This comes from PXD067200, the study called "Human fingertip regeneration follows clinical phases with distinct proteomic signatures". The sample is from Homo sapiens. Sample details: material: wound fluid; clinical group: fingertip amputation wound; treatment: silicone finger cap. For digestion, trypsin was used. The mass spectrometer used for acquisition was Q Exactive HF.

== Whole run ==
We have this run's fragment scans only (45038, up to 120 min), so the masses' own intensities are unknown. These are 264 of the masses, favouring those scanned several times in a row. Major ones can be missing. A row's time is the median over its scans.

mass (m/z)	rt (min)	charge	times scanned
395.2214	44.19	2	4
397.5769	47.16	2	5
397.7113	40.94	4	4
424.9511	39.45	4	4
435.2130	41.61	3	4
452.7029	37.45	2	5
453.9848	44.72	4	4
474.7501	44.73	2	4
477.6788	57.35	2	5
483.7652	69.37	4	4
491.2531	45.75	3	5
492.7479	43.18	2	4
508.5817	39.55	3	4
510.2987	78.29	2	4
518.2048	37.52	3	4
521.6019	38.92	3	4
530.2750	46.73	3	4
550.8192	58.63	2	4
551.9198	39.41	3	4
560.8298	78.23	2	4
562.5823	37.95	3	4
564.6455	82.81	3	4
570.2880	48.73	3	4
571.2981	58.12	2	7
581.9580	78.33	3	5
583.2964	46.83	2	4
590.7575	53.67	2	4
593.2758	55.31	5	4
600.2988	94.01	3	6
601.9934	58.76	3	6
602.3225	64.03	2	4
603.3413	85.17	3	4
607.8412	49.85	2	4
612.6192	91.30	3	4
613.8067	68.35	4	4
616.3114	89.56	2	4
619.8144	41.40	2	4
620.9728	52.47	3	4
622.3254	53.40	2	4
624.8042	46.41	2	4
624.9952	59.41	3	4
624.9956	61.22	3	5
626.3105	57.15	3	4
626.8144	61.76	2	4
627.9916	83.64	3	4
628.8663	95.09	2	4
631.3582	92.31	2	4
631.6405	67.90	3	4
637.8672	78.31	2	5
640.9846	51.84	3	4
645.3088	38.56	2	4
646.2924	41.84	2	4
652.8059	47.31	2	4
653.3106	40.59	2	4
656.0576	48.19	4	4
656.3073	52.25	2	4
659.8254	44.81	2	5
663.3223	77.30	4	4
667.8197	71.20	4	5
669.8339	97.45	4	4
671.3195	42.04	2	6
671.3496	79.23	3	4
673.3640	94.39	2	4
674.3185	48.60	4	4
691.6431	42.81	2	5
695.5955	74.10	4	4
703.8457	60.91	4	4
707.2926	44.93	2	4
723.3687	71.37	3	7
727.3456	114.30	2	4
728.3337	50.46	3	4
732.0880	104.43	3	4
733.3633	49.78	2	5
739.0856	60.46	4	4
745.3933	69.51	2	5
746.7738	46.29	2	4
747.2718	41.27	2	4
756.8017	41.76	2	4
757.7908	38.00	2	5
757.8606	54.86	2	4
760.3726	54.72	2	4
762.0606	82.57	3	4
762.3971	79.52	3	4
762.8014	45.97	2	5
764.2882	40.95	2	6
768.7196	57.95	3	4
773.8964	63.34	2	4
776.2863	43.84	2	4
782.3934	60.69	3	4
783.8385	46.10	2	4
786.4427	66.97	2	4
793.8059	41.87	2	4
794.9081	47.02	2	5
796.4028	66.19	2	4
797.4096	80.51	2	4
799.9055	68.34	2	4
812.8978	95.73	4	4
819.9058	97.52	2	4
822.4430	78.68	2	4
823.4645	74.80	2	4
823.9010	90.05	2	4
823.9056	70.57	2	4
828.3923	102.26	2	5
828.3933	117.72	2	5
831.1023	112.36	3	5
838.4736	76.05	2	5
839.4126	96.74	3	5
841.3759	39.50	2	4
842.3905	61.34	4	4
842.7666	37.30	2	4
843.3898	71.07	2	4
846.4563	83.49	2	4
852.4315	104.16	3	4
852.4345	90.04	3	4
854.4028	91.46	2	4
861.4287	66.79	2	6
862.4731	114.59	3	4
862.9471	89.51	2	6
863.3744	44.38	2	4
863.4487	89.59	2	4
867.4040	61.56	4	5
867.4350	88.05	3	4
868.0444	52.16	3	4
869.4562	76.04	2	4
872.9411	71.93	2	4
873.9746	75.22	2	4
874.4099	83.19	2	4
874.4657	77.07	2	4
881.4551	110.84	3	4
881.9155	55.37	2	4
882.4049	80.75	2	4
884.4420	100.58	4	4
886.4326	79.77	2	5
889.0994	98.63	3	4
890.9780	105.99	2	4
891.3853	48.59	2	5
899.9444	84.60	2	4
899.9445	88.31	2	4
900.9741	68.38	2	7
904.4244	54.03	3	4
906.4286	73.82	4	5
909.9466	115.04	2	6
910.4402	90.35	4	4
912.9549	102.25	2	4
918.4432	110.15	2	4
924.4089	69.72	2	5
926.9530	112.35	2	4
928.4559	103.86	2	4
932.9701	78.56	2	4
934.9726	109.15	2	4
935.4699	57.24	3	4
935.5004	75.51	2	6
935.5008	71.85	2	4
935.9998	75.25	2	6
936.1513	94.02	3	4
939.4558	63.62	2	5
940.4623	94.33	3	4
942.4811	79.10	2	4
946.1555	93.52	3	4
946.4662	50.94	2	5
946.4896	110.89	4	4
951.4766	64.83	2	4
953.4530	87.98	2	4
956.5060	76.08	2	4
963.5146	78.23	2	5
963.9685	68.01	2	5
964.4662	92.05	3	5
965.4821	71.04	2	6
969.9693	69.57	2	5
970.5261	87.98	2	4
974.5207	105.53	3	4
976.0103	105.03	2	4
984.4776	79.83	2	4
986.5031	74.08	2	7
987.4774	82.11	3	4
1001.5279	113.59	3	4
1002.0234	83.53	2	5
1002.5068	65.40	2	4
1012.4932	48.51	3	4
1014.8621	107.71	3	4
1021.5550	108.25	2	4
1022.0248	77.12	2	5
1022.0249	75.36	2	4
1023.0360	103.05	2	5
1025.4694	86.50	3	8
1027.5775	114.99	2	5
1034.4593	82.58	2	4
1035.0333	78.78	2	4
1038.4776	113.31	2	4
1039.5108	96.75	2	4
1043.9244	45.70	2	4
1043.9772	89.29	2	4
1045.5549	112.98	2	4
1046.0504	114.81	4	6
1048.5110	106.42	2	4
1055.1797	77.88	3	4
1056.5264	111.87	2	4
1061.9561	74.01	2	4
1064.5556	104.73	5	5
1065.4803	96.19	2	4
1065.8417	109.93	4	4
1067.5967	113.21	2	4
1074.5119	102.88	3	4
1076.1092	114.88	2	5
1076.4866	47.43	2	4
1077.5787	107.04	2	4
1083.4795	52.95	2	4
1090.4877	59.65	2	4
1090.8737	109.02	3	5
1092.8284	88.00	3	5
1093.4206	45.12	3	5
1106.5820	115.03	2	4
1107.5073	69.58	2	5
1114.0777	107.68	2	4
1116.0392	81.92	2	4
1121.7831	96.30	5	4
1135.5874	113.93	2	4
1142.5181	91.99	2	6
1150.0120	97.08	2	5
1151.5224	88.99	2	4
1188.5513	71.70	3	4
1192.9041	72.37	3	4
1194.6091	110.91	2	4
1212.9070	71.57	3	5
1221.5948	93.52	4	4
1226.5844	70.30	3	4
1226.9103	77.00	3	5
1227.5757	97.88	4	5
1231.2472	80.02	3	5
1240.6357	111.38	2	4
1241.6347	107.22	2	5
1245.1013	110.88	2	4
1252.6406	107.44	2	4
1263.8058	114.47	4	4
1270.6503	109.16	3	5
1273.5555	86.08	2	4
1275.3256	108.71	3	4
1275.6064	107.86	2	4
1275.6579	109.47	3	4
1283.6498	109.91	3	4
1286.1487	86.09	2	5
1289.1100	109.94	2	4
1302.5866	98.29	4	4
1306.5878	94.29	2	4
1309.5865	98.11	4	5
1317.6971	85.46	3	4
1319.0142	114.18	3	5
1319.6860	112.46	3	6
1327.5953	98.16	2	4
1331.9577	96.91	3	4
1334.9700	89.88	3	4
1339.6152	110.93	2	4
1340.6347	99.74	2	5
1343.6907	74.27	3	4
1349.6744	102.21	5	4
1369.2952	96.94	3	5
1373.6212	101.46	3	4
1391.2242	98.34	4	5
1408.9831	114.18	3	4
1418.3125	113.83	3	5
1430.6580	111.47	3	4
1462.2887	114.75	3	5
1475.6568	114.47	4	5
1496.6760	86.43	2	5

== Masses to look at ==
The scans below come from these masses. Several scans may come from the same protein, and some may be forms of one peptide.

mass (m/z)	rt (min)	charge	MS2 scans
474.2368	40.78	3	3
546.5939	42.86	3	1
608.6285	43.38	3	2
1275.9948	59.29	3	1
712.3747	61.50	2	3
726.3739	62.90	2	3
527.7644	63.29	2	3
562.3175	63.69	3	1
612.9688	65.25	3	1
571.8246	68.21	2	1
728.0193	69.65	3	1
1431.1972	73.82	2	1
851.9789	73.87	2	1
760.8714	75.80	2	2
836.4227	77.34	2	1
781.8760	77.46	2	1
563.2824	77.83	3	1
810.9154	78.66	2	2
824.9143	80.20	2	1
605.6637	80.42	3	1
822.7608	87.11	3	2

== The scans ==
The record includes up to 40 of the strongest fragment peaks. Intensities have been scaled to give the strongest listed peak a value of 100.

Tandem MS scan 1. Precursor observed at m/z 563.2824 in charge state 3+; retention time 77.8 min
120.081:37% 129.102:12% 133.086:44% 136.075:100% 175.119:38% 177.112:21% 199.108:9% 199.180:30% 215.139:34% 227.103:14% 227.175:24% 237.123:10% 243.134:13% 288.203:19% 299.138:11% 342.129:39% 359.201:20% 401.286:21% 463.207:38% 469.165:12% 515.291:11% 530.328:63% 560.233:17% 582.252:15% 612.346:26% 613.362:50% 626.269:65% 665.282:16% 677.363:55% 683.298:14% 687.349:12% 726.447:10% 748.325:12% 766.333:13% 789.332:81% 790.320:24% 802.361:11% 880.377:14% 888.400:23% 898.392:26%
Ions assigned: 175.119 = y1 +R, 288.203 = y2 +L, 401.286 = y3 +I, 530.328 = y4 +E, 677.363 = y5 +M(+15.99), 469.165 = b4, 582.252 = b5 +L, 683.298 = b6 +T, 898.392 = b8 +TN, 613.362 = y5-CH4SO, 726.447 = y6-CH4SO, 665.282 = b6-H2O, 766.333 = b7-H2O, 880.377 = b8-H2O
Sequence: (+42.01)-DSHSLTTNIM(+15.99)EILR [toss-up, 55%]; else something unlisted [toss-up, 45%]
Protein: Fibrinogen alpha chain (FGA, P02671), if the peptide is right

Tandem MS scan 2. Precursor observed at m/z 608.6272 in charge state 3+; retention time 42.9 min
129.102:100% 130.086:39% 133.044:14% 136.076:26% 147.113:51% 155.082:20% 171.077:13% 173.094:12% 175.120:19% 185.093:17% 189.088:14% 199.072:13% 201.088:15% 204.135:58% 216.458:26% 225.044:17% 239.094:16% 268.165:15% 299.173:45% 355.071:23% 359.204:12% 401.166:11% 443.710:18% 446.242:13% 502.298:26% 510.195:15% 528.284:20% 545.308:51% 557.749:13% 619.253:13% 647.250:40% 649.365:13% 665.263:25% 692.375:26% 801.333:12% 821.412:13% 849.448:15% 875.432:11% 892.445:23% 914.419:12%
Ions assigned: 147.113 = y1 +K, 204.135 = y2 +G, 545.308 = y5 +PSR(+0.98), 692.375 = y6 +F, 821.412 = y7 +E, 892.445 = y8 +A, 665.263 = b6, 129.102 = y1-H2O, 130.086 = y1-NH3, 528.284 = y5-NH3, 875.432 = y8-NH3, 199.072 = b2-H2O, 510.195 = b5-H2O, 647.250 = b6-H2O, 801.333 = b8-H2O, 401.166 = b8-H2O 2+, 914.419 = b9-H2O, 557.749 = b11-H2O 2+, 189.088 = a2, 155.082 = int PG, 173.094 = int AE-CO, 185.093 = int PS, 201.088 = int AE, 268.165 = int PGI
Sequence: ESSSHHPGIAEFPSR(+0.98)GK [toss-up, 40%]; else something unlisted [toss-up, 60%]
Protein: Fibrinogen alpha chain (FGA, P02671), if the peptide is right

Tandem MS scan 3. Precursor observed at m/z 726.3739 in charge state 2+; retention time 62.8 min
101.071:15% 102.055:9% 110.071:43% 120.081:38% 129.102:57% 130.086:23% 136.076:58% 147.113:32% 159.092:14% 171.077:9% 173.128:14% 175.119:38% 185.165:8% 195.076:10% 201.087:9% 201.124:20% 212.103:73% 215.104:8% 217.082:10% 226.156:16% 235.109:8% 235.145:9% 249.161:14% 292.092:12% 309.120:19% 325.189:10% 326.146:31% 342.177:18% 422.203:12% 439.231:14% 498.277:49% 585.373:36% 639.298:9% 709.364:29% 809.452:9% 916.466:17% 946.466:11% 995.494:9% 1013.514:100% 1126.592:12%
Ions assigned: 147.113 = y1 +K, 916.466 = y8, 1013.514 = y9 +P, 1126.592 = y10 +L, 212.103 = b2 +NP, 326.146 = b3 +N, 439.231 = b4 +L, 129.102 = y1-H2O, 130.086 = y1-NH3, 195.076 = b2-NH3, 309.120 = b3-NH3, 422.203 = b4-NH3, 325.189 = int PNL, 639.298 = int PPETVD, 102.055 = E immonium
Sequence: NPNLPPETVDS(+27.99)LK [long shot, 20%]; else NPNLPPET(+27.99)VDSLK [long shot, 15%]; else something unlisted [likely, 65%]
The peaks do not settle the modification site.
Protein: Apolipoprotein D (APOD, P05090), if the peptide is right

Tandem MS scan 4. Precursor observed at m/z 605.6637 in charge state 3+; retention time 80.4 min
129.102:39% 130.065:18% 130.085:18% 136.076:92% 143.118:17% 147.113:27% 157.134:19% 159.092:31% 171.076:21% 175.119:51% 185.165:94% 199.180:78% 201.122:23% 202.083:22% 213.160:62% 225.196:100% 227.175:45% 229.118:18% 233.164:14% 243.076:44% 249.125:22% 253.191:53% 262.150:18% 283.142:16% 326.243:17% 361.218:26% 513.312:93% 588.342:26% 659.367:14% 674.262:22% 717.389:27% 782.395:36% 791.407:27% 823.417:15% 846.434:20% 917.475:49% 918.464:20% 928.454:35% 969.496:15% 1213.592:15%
Ions assigned: 175.119 = y1 +R, 513.312 = y4 +PLQ, 791.407 = y6 +YD, 928.454 = y7 +H, 1213.592 = y10 +DGI, 213.160 = b2 +VL, 326.243 = b3 +L, 185.165 = a2, 136.076 = Y immonium
Sequence: VLLIYDGIHYDPLQR [near certain, 99%]
Protein: Ubiquitin thioesterase OTU1 (YOD1, Q5VVQ6)

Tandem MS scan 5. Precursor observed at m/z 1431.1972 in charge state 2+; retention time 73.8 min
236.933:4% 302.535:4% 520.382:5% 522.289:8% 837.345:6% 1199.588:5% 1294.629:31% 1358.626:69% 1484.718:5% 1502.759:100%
Ions assigned: 1502.759 = y13, 1358.626 = b12, 1484.718 = y13-H2O
Sequence: VNC(+57.02)TTQPC(+57.02)PTAKAPTC(+57.02)GLC(+57.02)EVARLR isolated at M+1 [long shot, 35%]; else something unlisted [likely, 65%]
Protein: von Willebrand factor (VWF, P04275), if the peptide is right

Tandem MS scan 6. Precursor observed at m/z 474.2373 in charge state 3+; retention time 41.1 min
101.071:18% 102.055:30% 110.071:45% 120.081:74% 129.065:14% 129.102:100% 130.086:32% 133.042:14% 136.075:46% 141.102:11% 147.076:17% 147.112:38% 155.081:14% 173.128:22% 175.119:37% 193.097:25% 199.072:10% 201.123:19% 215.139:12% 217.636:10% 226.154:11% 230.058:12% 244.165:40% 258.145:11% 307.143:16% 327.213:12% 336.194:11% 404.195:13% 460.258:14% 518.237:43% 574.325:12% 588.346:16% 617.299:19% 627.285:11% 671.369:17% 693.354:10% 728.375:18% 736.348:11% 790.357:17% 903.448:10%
Ions assigned: 147.112 = y1 +K, 244.165 = y2 +P, 404.195 = y3 +C(+57.02), 518.237 = y4 +N, 460.258 = b4, 129.102 = y1-H2O, 130.086 = y1-NH3, 226.154 = y2-H2O, 101.071 = Q immonium, 133.042 = C(cam) immonium
Sequence: KMTVTDQVNC(+57.02)PK [near certain, 99%]
Protein: Apolipoprotein D (APOD, P05090)

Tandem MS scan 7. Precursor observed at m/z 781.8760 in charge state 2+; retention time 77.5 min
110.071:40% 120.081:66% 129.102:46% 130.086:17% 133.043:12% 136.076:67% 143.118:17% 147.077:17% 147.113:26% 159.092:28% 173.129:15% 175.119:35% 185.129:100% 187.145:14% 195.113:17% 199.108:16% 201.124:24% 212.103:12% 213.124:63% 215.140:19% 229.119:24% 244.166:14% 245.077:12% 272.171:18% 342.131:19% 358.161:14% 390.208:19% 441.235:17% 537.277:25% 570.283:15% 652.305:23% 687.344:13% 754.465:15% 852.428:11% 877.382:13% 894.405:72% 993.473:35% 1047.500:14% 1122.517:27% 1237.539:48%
Ions assigned: 175.119 = y1 +R, 390.208 = y3 +TN, 537.277 = y4 +F, 652.305 = y5 +D, 894.405 = y7 +NQ, 993.473 = y8 +V, 1122.517 = y9 +E, 1237.539 = y10 +D, 213.124 = b2 +(+42.01)-GL, 441.235 = b4 +ID, 570.283 = b5 +E, 877.382 = y7-NH3, 195.113 = b2-H2O, 185.129 = a2, 201.124 = int ID-CO, 229.119 = int ID, 245.077 = int DE, 358.161 = int IDE, 120.081 = F immonium
Sequence: (+42.01)-GLIDEVNQDFTNR [very likely, 85%]; else something unlisted [long shot, 15%]
Protein: Fibrinogen alpha chain (FGA, P02671)

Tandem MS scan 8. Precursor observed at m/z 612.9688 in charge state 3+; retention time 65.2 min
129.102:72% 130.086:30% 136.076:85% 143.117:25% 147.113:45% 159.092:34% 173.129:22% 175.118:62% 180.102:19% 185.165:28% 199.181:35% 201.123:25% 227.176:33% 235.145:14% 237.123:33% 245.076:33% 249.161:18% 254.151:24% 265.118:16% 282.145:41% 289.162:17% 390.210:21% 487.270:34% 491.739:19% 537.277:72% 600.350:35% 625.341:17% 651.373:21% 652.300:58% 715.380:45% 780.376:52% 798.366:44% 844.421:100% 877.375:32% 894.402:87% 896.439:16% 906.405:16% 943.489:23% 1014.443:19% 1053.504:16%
Ions assigned: 175.118 = y1 +R, 289.162 = y2 +N, 390.210 = y3 +T, 537.277 = y4 +F, 652.300 = y5 +D, 894.402 = y7 +NQ, 487.270 = b4, 600.350 = b5 +I, 715.380 = b6 +D, 844.421 = b7 +E, 943.489 = b8 +V, 877.375 = y7-NH3, 199.181 = int LI-CO, 227.176 = int LI, 245.076 = int DE
Sequence: MK(+57.02)GLIDEVNQDFTNR [long shot, 35%]; else (+57.02)-MKGLIDEVNQDFTNR [long shot, 25%]; else M(+57.02)KGLIDEVNQDFTNR [long shot, 15%]; else something unlisted [long shot, 25%]
The peaks do not settle the modification site.
Protein: Fibrinogen alpha chain (FGA, P02671), if the peptide is right

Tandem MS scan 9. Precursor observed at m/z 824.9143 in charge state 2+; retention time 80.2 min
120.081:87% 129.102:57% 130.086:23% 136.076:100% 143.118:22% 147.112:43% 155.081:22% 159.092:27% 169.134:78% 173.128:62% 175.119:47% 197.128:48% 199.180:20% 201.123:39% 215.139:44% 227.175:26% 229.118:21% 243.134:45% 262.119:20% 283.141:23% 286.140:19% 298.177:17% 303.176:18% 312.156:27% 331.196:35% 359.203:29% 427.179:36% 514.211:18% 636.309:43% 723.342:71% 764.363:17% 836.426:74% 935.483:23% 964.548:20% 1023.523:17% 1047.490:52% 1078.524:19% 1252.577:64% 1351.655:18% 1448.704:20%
Ions assigned: 175.119 = y1 +R, 303.176 = y2 +Q, 636.309 = y5 +GFE, 723.342 = y6 +S, 836.426 = y7 +L, 935.483 = y8 +V, 1252.577 = y11 +S(+27.99)DS, 1351.655 = y12 +V, 1448.704 = y13 +P, 201.123 = b2 +SL, 298.177 = b3 +P, 173.128 = a2, 312.156 = int PVS(+27.99), 427.179 = int PVS(+27.99)D, 514.211 = int PVS(+27.99)DS, 120.081 = F immonium
Sequence: SLPVS(+27.99)DSVLSGFEQR [toss-up, 45%]; else SLPVSDS(+27.99)VLSGFEQR [toss-up, 40%]
The peaks do not settle the modification site.
Protein: Complement component C8 gamma chain (C8G, P07360)

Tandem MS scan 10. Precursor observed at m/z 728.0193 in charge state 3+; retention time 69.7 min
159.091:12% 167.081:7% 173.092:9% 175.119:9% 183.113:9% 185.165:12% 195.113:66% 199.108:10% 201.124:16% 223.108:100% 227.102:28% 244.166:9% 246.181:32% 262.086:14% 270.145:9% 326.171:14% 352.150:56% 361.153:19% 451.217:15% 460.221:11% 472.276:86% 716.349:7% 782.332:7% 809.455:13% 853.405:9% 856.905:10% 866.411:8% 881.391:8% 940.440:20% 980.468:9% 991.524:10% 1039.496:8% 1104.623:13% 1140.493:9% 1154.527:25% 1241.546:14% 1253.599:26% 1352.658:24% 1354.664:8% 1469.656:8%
Ions assigned: 175.119 = y1 +R, 716.349 = y6
Sequence: GKGEGYRGTANTTTAGVPC(+57.02)QR isolated at M+1 [long shot, 25%]; else GKGEGYRGTAN(+0.98)TTTAGVPC(+57.02)QR [long shot, 5%]; else something unlisted [likely, 70%]
Protein: Hepatocyte growth factor-like protein (MST1, P26927), if the peptide is right

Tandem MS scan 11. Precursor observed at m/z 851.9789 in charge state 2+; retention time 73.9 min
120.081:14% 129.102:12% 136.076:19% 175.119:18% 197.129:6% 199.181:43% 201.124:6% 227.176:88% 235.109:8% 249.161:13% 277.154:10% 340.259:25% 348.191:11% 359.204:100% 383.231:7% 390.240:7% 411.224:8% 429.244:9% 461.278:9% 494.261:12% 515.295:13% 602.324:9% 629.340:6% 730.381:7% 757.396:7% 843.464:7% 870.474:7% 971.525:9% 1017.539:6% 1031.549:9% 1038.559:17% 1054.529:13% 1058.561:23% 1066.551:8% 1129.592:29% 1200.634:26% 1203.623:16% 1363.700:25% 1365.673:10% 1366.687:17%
Ions assigned: 175.119 = y1 +R, 359.204 = y3 +PS, 515.295 = y5 +GV, 1200.634 = y12, 1363.700 = y13 +Y, 227.176 = b2 +LL, 340.259 = b3 +I, 730.381 = y14-NH3 2+, 199.181 = a2, 843.464 = prec-NH3 2+, 197.129 = int VP, 201.124 = int SI, 249.161 = int IY-CO, 277.154 = int IY, 390.240 = int LIY, 136.076 = Y immonium
Sequence: LLIYGASILEDGVPSR [very likely, 90%]

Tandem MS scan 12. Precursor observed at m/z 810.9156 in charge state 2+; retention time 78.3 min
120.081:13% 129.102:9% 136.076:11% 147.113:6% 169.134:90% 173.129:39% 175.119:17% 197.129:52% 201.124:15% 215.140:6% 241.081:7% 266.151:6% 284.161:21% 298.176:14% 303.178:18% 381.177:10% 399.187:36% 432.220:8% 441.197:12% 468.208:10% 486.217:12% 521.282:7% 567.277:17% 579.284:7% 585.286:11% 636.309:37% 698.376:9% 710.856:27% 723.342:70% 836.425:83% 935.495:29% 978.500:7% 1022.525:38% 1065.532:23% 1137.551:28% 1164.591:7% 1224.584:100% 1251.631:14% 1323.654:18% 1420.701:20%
Ions assigned: 175.119 = y1 +R, 303.178 = y2 +Q, 432.220 = y3 +E, 579.284 = y4 +F, 636.309 = y5 +G, 723.342 = y6 +S, 836.425 = y7 +L, 935.495 = y8 +V, 1022.525 = y9 +S, 1137.551 = y10 +D, 1224.584 = y11 +S, 1323.654 = y12 +V, 1420.701 = y13 +P, 710.856 = y13 2+, 201.124 = b2 +SL, 298.176 = b3 +P, 173.129 = a2, 169.134 = int PV-CO, 197.129 = int PV, 266.151 = int PVS-H2O, 284.161 = int PVS, 399.187 = int PVSD, 486.217 = int PVSDS, 585.286 = int PVSDSV, 120.081 = F immonium
Sequence: SLPVSDSVLSGFEQR [near certain, 99%]
Protein: Complement component C8 gamma chain (C8G, P07360)

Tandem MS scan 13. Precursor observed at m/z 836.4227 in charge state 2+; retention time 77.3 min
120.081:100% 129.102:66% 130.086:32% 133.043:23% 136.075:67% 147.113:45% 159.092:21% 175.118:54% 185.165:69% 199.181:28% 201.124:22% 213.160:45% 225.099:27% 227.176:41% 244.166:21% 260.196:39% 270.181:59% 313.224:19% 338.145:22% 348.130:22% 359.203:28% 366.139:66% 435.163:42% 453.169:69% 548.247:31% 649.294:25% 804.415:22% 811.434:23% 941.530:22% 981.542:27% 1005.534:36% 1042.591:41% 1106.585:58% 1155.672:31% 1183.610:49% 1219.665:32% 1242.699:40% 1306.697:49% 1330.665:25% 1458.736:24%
Ions assigned: 175.118 = y1 +R, 1005.534 = y8, 1106.585 = y9 +T, 1219.665 = y10 +L, 1306.697 = y11 +S, 366.139 = b3 +(+26.02)-DSH, 453.169 = b4 +S, 1155.672 = y10-CH4SO, 1242.699 = y11-CH4SO, 348.130 = b3-H2O, 435.163 = b4-H2O, 548.247 = b5-H2O, 649.294 = b6-H2O, 338.145 = a3, 804.415 = prec-CH4SO 2+
Sequence: (+26.02)-DSHSLTTNIM(+15.99)EILR [long shot, 35%]; else something unlisted [likely, 65%]
Protein: Fibrinogen alpha chain (FGA, P02671), if the peptide is right

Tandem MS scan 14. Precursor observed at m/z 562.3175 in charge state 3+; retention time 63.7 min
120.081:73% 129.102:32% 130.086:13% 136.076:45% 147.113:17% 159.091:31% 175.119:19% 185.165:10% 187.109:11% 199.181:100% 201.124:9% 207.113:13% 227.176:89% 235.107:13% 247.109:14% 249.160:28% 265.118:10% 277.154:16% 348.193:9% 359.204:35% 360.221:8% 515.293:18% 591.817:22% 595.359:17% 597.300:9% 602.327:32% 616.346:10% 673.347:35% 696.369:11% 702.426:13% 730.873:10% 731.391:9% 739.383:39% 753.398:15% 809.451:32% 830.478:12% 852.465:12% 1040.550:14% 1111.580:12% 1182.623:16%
Ions assigned: 175.119 = y1 +R, 359.204 = y3 +PS, 515.293 = y5 +GV, 1182.623 = y12, 591.817 = y12 2+, 673.347 = y13 2+ +Y, 227.176 = b2 +LL, 199.181 = a2, 201.124 = int SI, 249.160 = int IY-CO, 277.154 = int IY, 136.076 = Y immonium
Sequence: LLIYGASILED(-18.01)GVPSR [long shot, 20%]; else LLIYGAS(-18.01)ILEDGVPSR [long shot, 10%]; else LLIYGASILE(-18.01)DGVPSR [long shot, 5%]; else something unlisted [likely, 65%]
The peaks do not settle the modification site.

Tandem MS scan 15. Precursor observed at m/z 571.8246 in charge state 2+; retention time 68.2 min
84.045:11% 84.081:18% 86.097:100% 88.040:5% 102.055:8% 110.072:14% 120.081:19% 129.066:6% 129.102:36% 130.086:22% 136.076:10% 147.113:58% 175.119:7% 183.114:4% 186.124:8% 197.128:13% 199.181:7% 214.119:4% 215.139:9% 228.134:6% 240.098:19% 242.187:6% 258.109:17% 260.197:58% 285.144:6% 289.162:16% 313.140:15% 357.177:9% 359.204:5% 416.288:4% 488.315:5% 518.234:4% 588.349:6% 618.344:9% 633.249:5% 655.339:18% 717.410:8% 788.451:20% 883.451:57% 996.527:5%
Ions assigned: 147.113 = y1 +K, 260.197 = y2 +I, 655.339 = b5, 883.451 = b7 +ID, 996.527 = b8 +I, 129.102 = y1-H2O, 130.086 = y1-NH3, 242.187 = y2-H2O, 84.045 = E-H2O immonium, 84.081 = K-NH3 immonium, 86.097 = L/I immonium, 88.040 = D immonium, 102.055 = E immonium
Sequence: (+42.01)-RLEVDIDIK [long shot, 35%]; else something unlisted [likely, 65%]
Protein: Fibrinogen alpha chain (FGA, P02671), if the peptide is right

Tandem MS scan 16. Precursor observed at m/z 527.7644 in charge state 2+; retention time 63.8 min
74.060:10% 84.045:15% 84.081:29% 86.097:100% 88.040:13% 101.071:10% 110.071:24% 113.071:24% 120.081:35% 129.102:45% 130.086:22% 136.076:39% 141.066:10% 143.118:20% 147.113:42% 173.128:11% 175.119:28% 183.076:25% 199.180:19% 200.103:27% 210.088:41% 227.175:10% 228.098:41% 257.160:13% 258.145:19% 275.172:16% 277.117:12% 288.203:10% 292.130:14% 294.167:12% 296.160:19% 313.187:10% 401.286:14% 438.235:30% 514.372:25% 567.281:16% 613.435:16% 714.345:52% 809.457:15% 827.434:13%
Ions assigned: 147.113 = y1 +K, 275.172 = y2 +Q, 438.235 = y3 +Y, 567.281 = y4 +E, 714.345 = y5 +F, 827.434 = y6 +L, 141.066 = b1 +(+26.02)-N, 228.098 = b2 +S, 129.102 = y1-H2O, 130.086 = y1-NH3, 257.160 = y2-H2O, 258.145 = y2-NH3, 210.088 = b2-H2O, 113.071 = a1, 200.103 = a2, 313.187 = a3, 277.117 = int FE, 292.130 = int YQ, 84.045 = E-H2O immonium, 84.081 = K-NH3 immonium, 86.097 = L/I immonium, 101.071 = Q immonium, 120.081 = F immonium, 136.076 = Y immonium
Sequence: (+26.02)-NSLFEYQK [very likely, 90%]
Protein: Fibrinogen alpha chain (FGA, P02671)

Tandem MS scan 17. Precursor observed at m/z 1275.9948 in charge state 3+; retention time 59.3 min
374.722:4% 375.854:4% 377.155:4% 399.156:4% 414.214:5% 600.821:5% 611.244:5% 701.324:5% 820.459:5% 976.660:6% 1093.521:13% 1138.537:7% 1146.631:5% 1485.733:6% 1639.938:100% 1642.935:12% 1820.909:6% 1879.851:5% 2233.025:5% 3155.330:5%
Ions assigned: 1639.938 = y14, 820.459 = y14 2+
Sequence: NFPDPDTPPLTIFSSNDDIVLVQALELADEARRR isolated at M+1 [toss-up, 60%]; else DLYRDVM(+15.99)MENYSSLVSLGLSIPKPDVISLLEQGK [long shot, 10%]; else something unlisted [long shot, 30%]
Another sequence also explains some of the peaks.
Protein: Ubiquitin thioesterase OTU1 (YOD1, Q5VVQ6), if the peptide is right

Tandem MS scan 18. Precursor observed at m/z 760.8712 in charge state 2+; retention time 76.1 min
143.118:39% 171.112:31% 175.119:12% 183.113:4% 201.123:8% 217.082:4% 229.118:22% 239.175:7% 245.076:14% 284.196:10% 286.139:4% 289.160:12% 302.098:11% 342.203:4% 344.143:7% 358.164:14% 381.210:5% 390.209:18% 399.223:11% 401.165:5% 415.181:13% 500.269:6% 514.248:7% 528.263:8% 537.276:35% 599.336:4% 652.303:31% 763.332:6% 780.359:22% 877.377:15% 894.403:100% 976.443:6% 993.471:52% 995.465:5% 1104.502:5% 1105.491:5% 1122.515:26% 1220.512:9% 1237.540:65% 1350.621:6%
Compared with scan 7, the neutral mass is about 42.01 Da lighter. Recurring here: scan 7's y1, y3, y4, y5, y7, y8, y9 and y10. Moved by the same mass: that scan's b2 to 171.112, b4 to 399.223, b5 to 528.263.
Ions assigned: 175.119 = y1 +R, 289.160 = y2 +N, 390.209 = y3 +T, 537.276 = y4 +F, 652.303 = y5 +D, 780.359 = y6 +Q, 894.403 = y7 +N, 993.471 = y8 +V, 1122.515 = y9 +E, 1237.540 = y10 +D, 1350.621 = y11 +I, 171.112 = b2 +GL, 284.196 = b3 +I, 399.223 = b4 +D, 528.263 = b5 +E, 763.332 = y6-NH3, 877.377 = y7-NH3, 976.443 = y8-NH3, 1104.502 = y9-H2O, 1105.491 = y9-NH3, 1220.512 = y10-NH3, 381.210 = b4-H2O, 143.118 = a2, 500.269 = a5, 201.123 = int ID-CO, 217.082 = int DE-CO, 229.118 = int ID, 245.076 = int DE, 342.203 = int LID, 344.143 = int DEV
Sequence: GLIDEVNQDFTNR [near certain, 99%]
Protein: Fibrinogen alpha chain (FGA, P02671)

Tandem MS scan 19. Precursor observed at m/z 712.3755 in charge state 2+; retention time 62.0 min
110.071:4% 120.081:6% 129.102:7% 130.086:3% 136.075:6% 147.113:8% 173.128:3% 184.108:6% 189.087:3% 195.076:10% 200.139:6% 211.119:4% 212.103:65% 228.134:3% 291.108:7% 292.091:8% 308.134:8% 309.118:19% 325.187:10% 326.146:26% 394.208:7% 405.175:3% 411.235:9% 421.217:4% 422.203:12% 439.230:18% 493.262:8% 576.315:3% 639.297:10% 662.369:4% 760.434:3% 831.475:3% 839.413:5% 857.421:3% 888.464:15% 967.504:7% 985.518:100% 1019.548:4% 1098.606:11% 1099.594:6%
Ions assigned: 147.113 = y1 +K, 662.369 = y6, 888.464 = y8 +PE, 985.518 = y9 +P, 493.262 = y9 2+, 1098.606 = y10 +L, 212.103 = b2 +NP, 326.146 = b3 +N, 439.230 = b4 +L, 129.102 = y1-H2O, 130.086 = y1-NH3, 967.504 = y9-H2O, 195.076 = b2-NH3, 308.134 = b3-H2O, 309.118 = b3-NH3, 421.217 = b4-H2O, 422.203 = b4-NH3, 184.108 = a2, 411.235 = a4, 200.139 = int NL-CO, 228.134 = int NL, 325.187 = int PNL, 639.297 = int PPETVD
Sequence: NPNLPPETVDSLK [near certain, 99%]
Protein: Apolipoprotein D (APOD, P05090)

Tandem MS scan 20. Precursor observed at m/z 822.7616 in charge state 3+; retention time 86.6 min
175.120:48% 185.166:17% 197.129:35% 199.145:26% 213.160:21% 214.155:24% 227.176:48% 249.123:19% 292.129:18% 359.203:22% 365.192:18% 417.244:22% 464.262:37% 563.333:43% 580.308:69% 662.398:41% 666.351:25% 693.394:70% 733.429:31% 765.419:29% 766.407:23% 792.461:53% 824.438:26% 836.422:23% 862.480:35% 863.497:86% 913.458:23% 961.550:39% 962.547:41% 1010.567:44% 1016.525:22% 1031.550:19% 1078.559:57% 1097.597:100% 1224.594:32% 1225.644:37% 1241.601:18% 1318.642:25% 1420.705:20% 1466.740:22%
Ions assigned: 175.120 = y1 +R, 417.244 = y3 +LE, 580.308 = y4 +Y, 693.394 = y5 +L, 792.461 = y6 +V, 863.497 = y7 +A, 1010.567 = y8 +F, 1097.597 = y9 +S, 1225.644 = y10 +Q, 365.192 = b4, 464.262 = b5 +V, 563.333 = b6 +V, 662.398 = b7 +V, 733.429 = b8 +A, 862.480 = b9 +E, 1078.559 = b11 +TD, 1241.601 = b12 +Y, 1016.525 = b19-H2O 2+, 185.166 = int VL-CO, 199.145 = int VV, 213.160 = int VL, 292.129 = int YQ
Sequence: GAVHVVVAETDYQSFAVLYLER [near certain, 99%]
Protein: Complement component C8 gamma chain (C8G, P07360)

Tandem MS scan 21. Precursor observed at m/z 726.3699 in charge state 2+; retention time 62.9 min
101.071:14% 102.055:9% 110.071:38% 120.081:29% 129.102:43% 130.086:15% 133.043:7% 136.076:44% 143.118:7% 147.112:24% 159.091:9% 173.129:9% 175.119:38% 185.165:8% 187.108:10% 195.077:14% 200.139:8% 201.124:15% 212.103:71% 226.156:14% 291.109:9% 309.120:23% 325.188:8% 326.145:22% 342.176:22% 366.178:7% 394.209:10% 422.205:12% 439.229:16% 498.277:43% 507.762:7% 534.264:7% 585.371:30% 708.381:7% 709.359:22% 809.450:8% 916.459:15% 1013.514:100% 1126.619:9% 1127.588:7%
Ions assigned: 147.112 = y1 +K, 916.459 = y8, 1013.514 = y9 +P, 212.103 = b2 +NP, 326.145 = b3 +N, 439.229 = b4 +L, 129.102 = y1-H2O, 130.086 = y1-NH3, 195.077 = b2-NH3, 309.120 = b3-NH3, 422.205 = b4-NH3, 325.188 = int PNL, 102.055 = E immonium
Sequence: NPNLPPETVDS(+27.99)LK [long shot, 20%]; else NPNLPPET(+27.99)VDSLK [long shot, 15%]; else something unlisted [likely, 65%]
The peaks do not settle the modification site.
Protein: Apolipoprotein D (APOD, P05090), if the peptide is right

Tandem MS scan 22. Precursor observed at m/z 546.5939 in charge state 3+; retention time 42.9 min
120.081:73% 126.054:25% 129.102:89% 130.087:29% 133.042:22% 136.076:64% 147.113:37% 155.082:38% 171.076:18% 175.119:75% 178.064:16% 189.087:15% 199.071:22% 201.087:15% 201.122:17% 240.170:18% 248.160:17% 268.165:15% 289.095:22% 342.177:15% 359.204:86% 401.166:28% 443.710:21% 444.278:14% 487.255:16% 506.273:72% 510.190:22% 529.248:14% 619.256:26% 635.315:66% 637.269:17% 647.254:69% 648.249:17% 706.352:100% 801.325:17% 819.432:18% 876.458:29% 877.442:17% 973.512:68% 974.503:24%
Ions assigned: 175.119 = y1 +R, 359.204 = y3 +PS, 506.273 = y4 +F, 635.315 = y5 +E, 706.352 = y6 +A, 819.432 = y7 +I, 876.458 = y8 +G, 973.512 = y9 +P, 487.255 = y9 2+, 342.177 = y3-NH3, 199.071 = b2-H2O, 510.190 = b5-H2O, 647.254 = b6-H2O, 801.325 = b8-H2O, 401.166 = b8-H2O 2+, 189.087 = a2, 155.082 = int PG, 201.087 = int AE, 268.165 = int PGI, 120.081 = F immonium
Sequence: ESSSHHPGIAEFPSR [near certain, 99%]
Protein: Fibrinogen alpha chain (FGA, P02671)

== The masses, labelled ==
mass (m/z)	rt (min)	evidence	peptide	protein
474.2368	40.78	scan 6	KMTVTDQVNC(+57.02)PK	APOD
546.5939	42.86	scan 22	ESSSHHPGIAEFPSR	FGA
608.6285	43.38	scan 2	ESSSHHPGIAEFPSR(+0.98)GK (only a guess)	FGA, if the peptide is right
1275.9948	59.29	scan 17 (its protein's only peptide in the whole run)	NFPDPDTPPLTIFSSNDDIVLVQALELADEARRR isolated at M+1 (uncertain)	YOD1, if the peptide is right (rests on one peptide)
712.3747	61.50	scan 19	NPNLPPETVDSLK	APOD
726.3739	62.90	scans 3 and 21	NPNLPPETVDS(+27.99)LK (only a guess)	APOD, if the peptide is right
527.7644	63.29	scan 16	(+26.02)-NSLFEYQK	FGA
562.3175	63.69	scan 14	LLIYGASILED(-18.01)GVPSR (only a guess)	-
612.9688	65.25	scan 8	MK(+57.02)GLIDEVNQDFTNR (only a guess)	FGA, if the peptide is right
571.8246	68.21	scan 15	(+42.01)-RLEVDIDIK (only a guess)	FGA, if the peptide is right
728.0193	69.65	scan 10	GKGEGYRGTANTTTAGVPC(+57.02)QR isolated at M+1 (only a guess)	MST1, if the peptide is right
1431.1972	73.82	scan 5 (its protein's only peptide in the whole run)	VNC(+57.02)TTQPC(+57.02)PTAKAPTC(+57.02)GLC(+57.02)EVARLR isolated at M+1 (only a guess)	VWF, if the peptide is right (rests on one peptide)
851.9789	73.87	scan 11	LLIYGASILEDGVPSR	-
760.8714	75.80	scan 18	GLIDEVNQDFTNR	FGA
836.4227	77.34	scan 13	(+26.02)-DSHSLTTNIM(+15.99)EILR (only a guess)	FGA, if the peptide is right
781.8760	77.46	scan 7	(+42.01)-GLIDEVNQDFTNR	FGA
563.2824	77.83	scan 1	(+42.01)-DSHSLTTNIM(+15.99)EILR (uncertain)	FGA, if the peptide is right
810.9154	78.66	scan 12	SLPVSDSVLSGFEQR	C8G
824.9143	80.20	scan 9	SLPVS(+27.99)DSVLSGFEQR (site uncertain)	C8G
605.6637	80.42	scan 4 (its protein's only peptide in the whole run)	VLLIYDGIHYDPLQR	YOD1 (rests on one peptide)
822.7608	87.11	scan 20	GAVHVVVAETDYQSFAVLYLER	C8G

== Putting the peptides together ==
- Scans 6 and 19: 2 peptides of Apolipoprotein D (APOD, P05090). These scans cover residues 152-164 and 176-187 of its 189 residues. Scans 3 and 21 may belong here too.
- Scans 7, 16, 18 and 22: 3 peptides of Fibrinogen alpha chain (FGA, P02671). These scans cover residues 72-84, 90-97 and 559-573 of its 866 residues. Scans 1, 2, 8, 13 and 15 may belong here too.
- Scans 9, 12 and 20: 2 peptides of Complement component C8 gamma chain (C8G, P07360). These scans cover residues 121-142 and 154-168 of its 202 residues.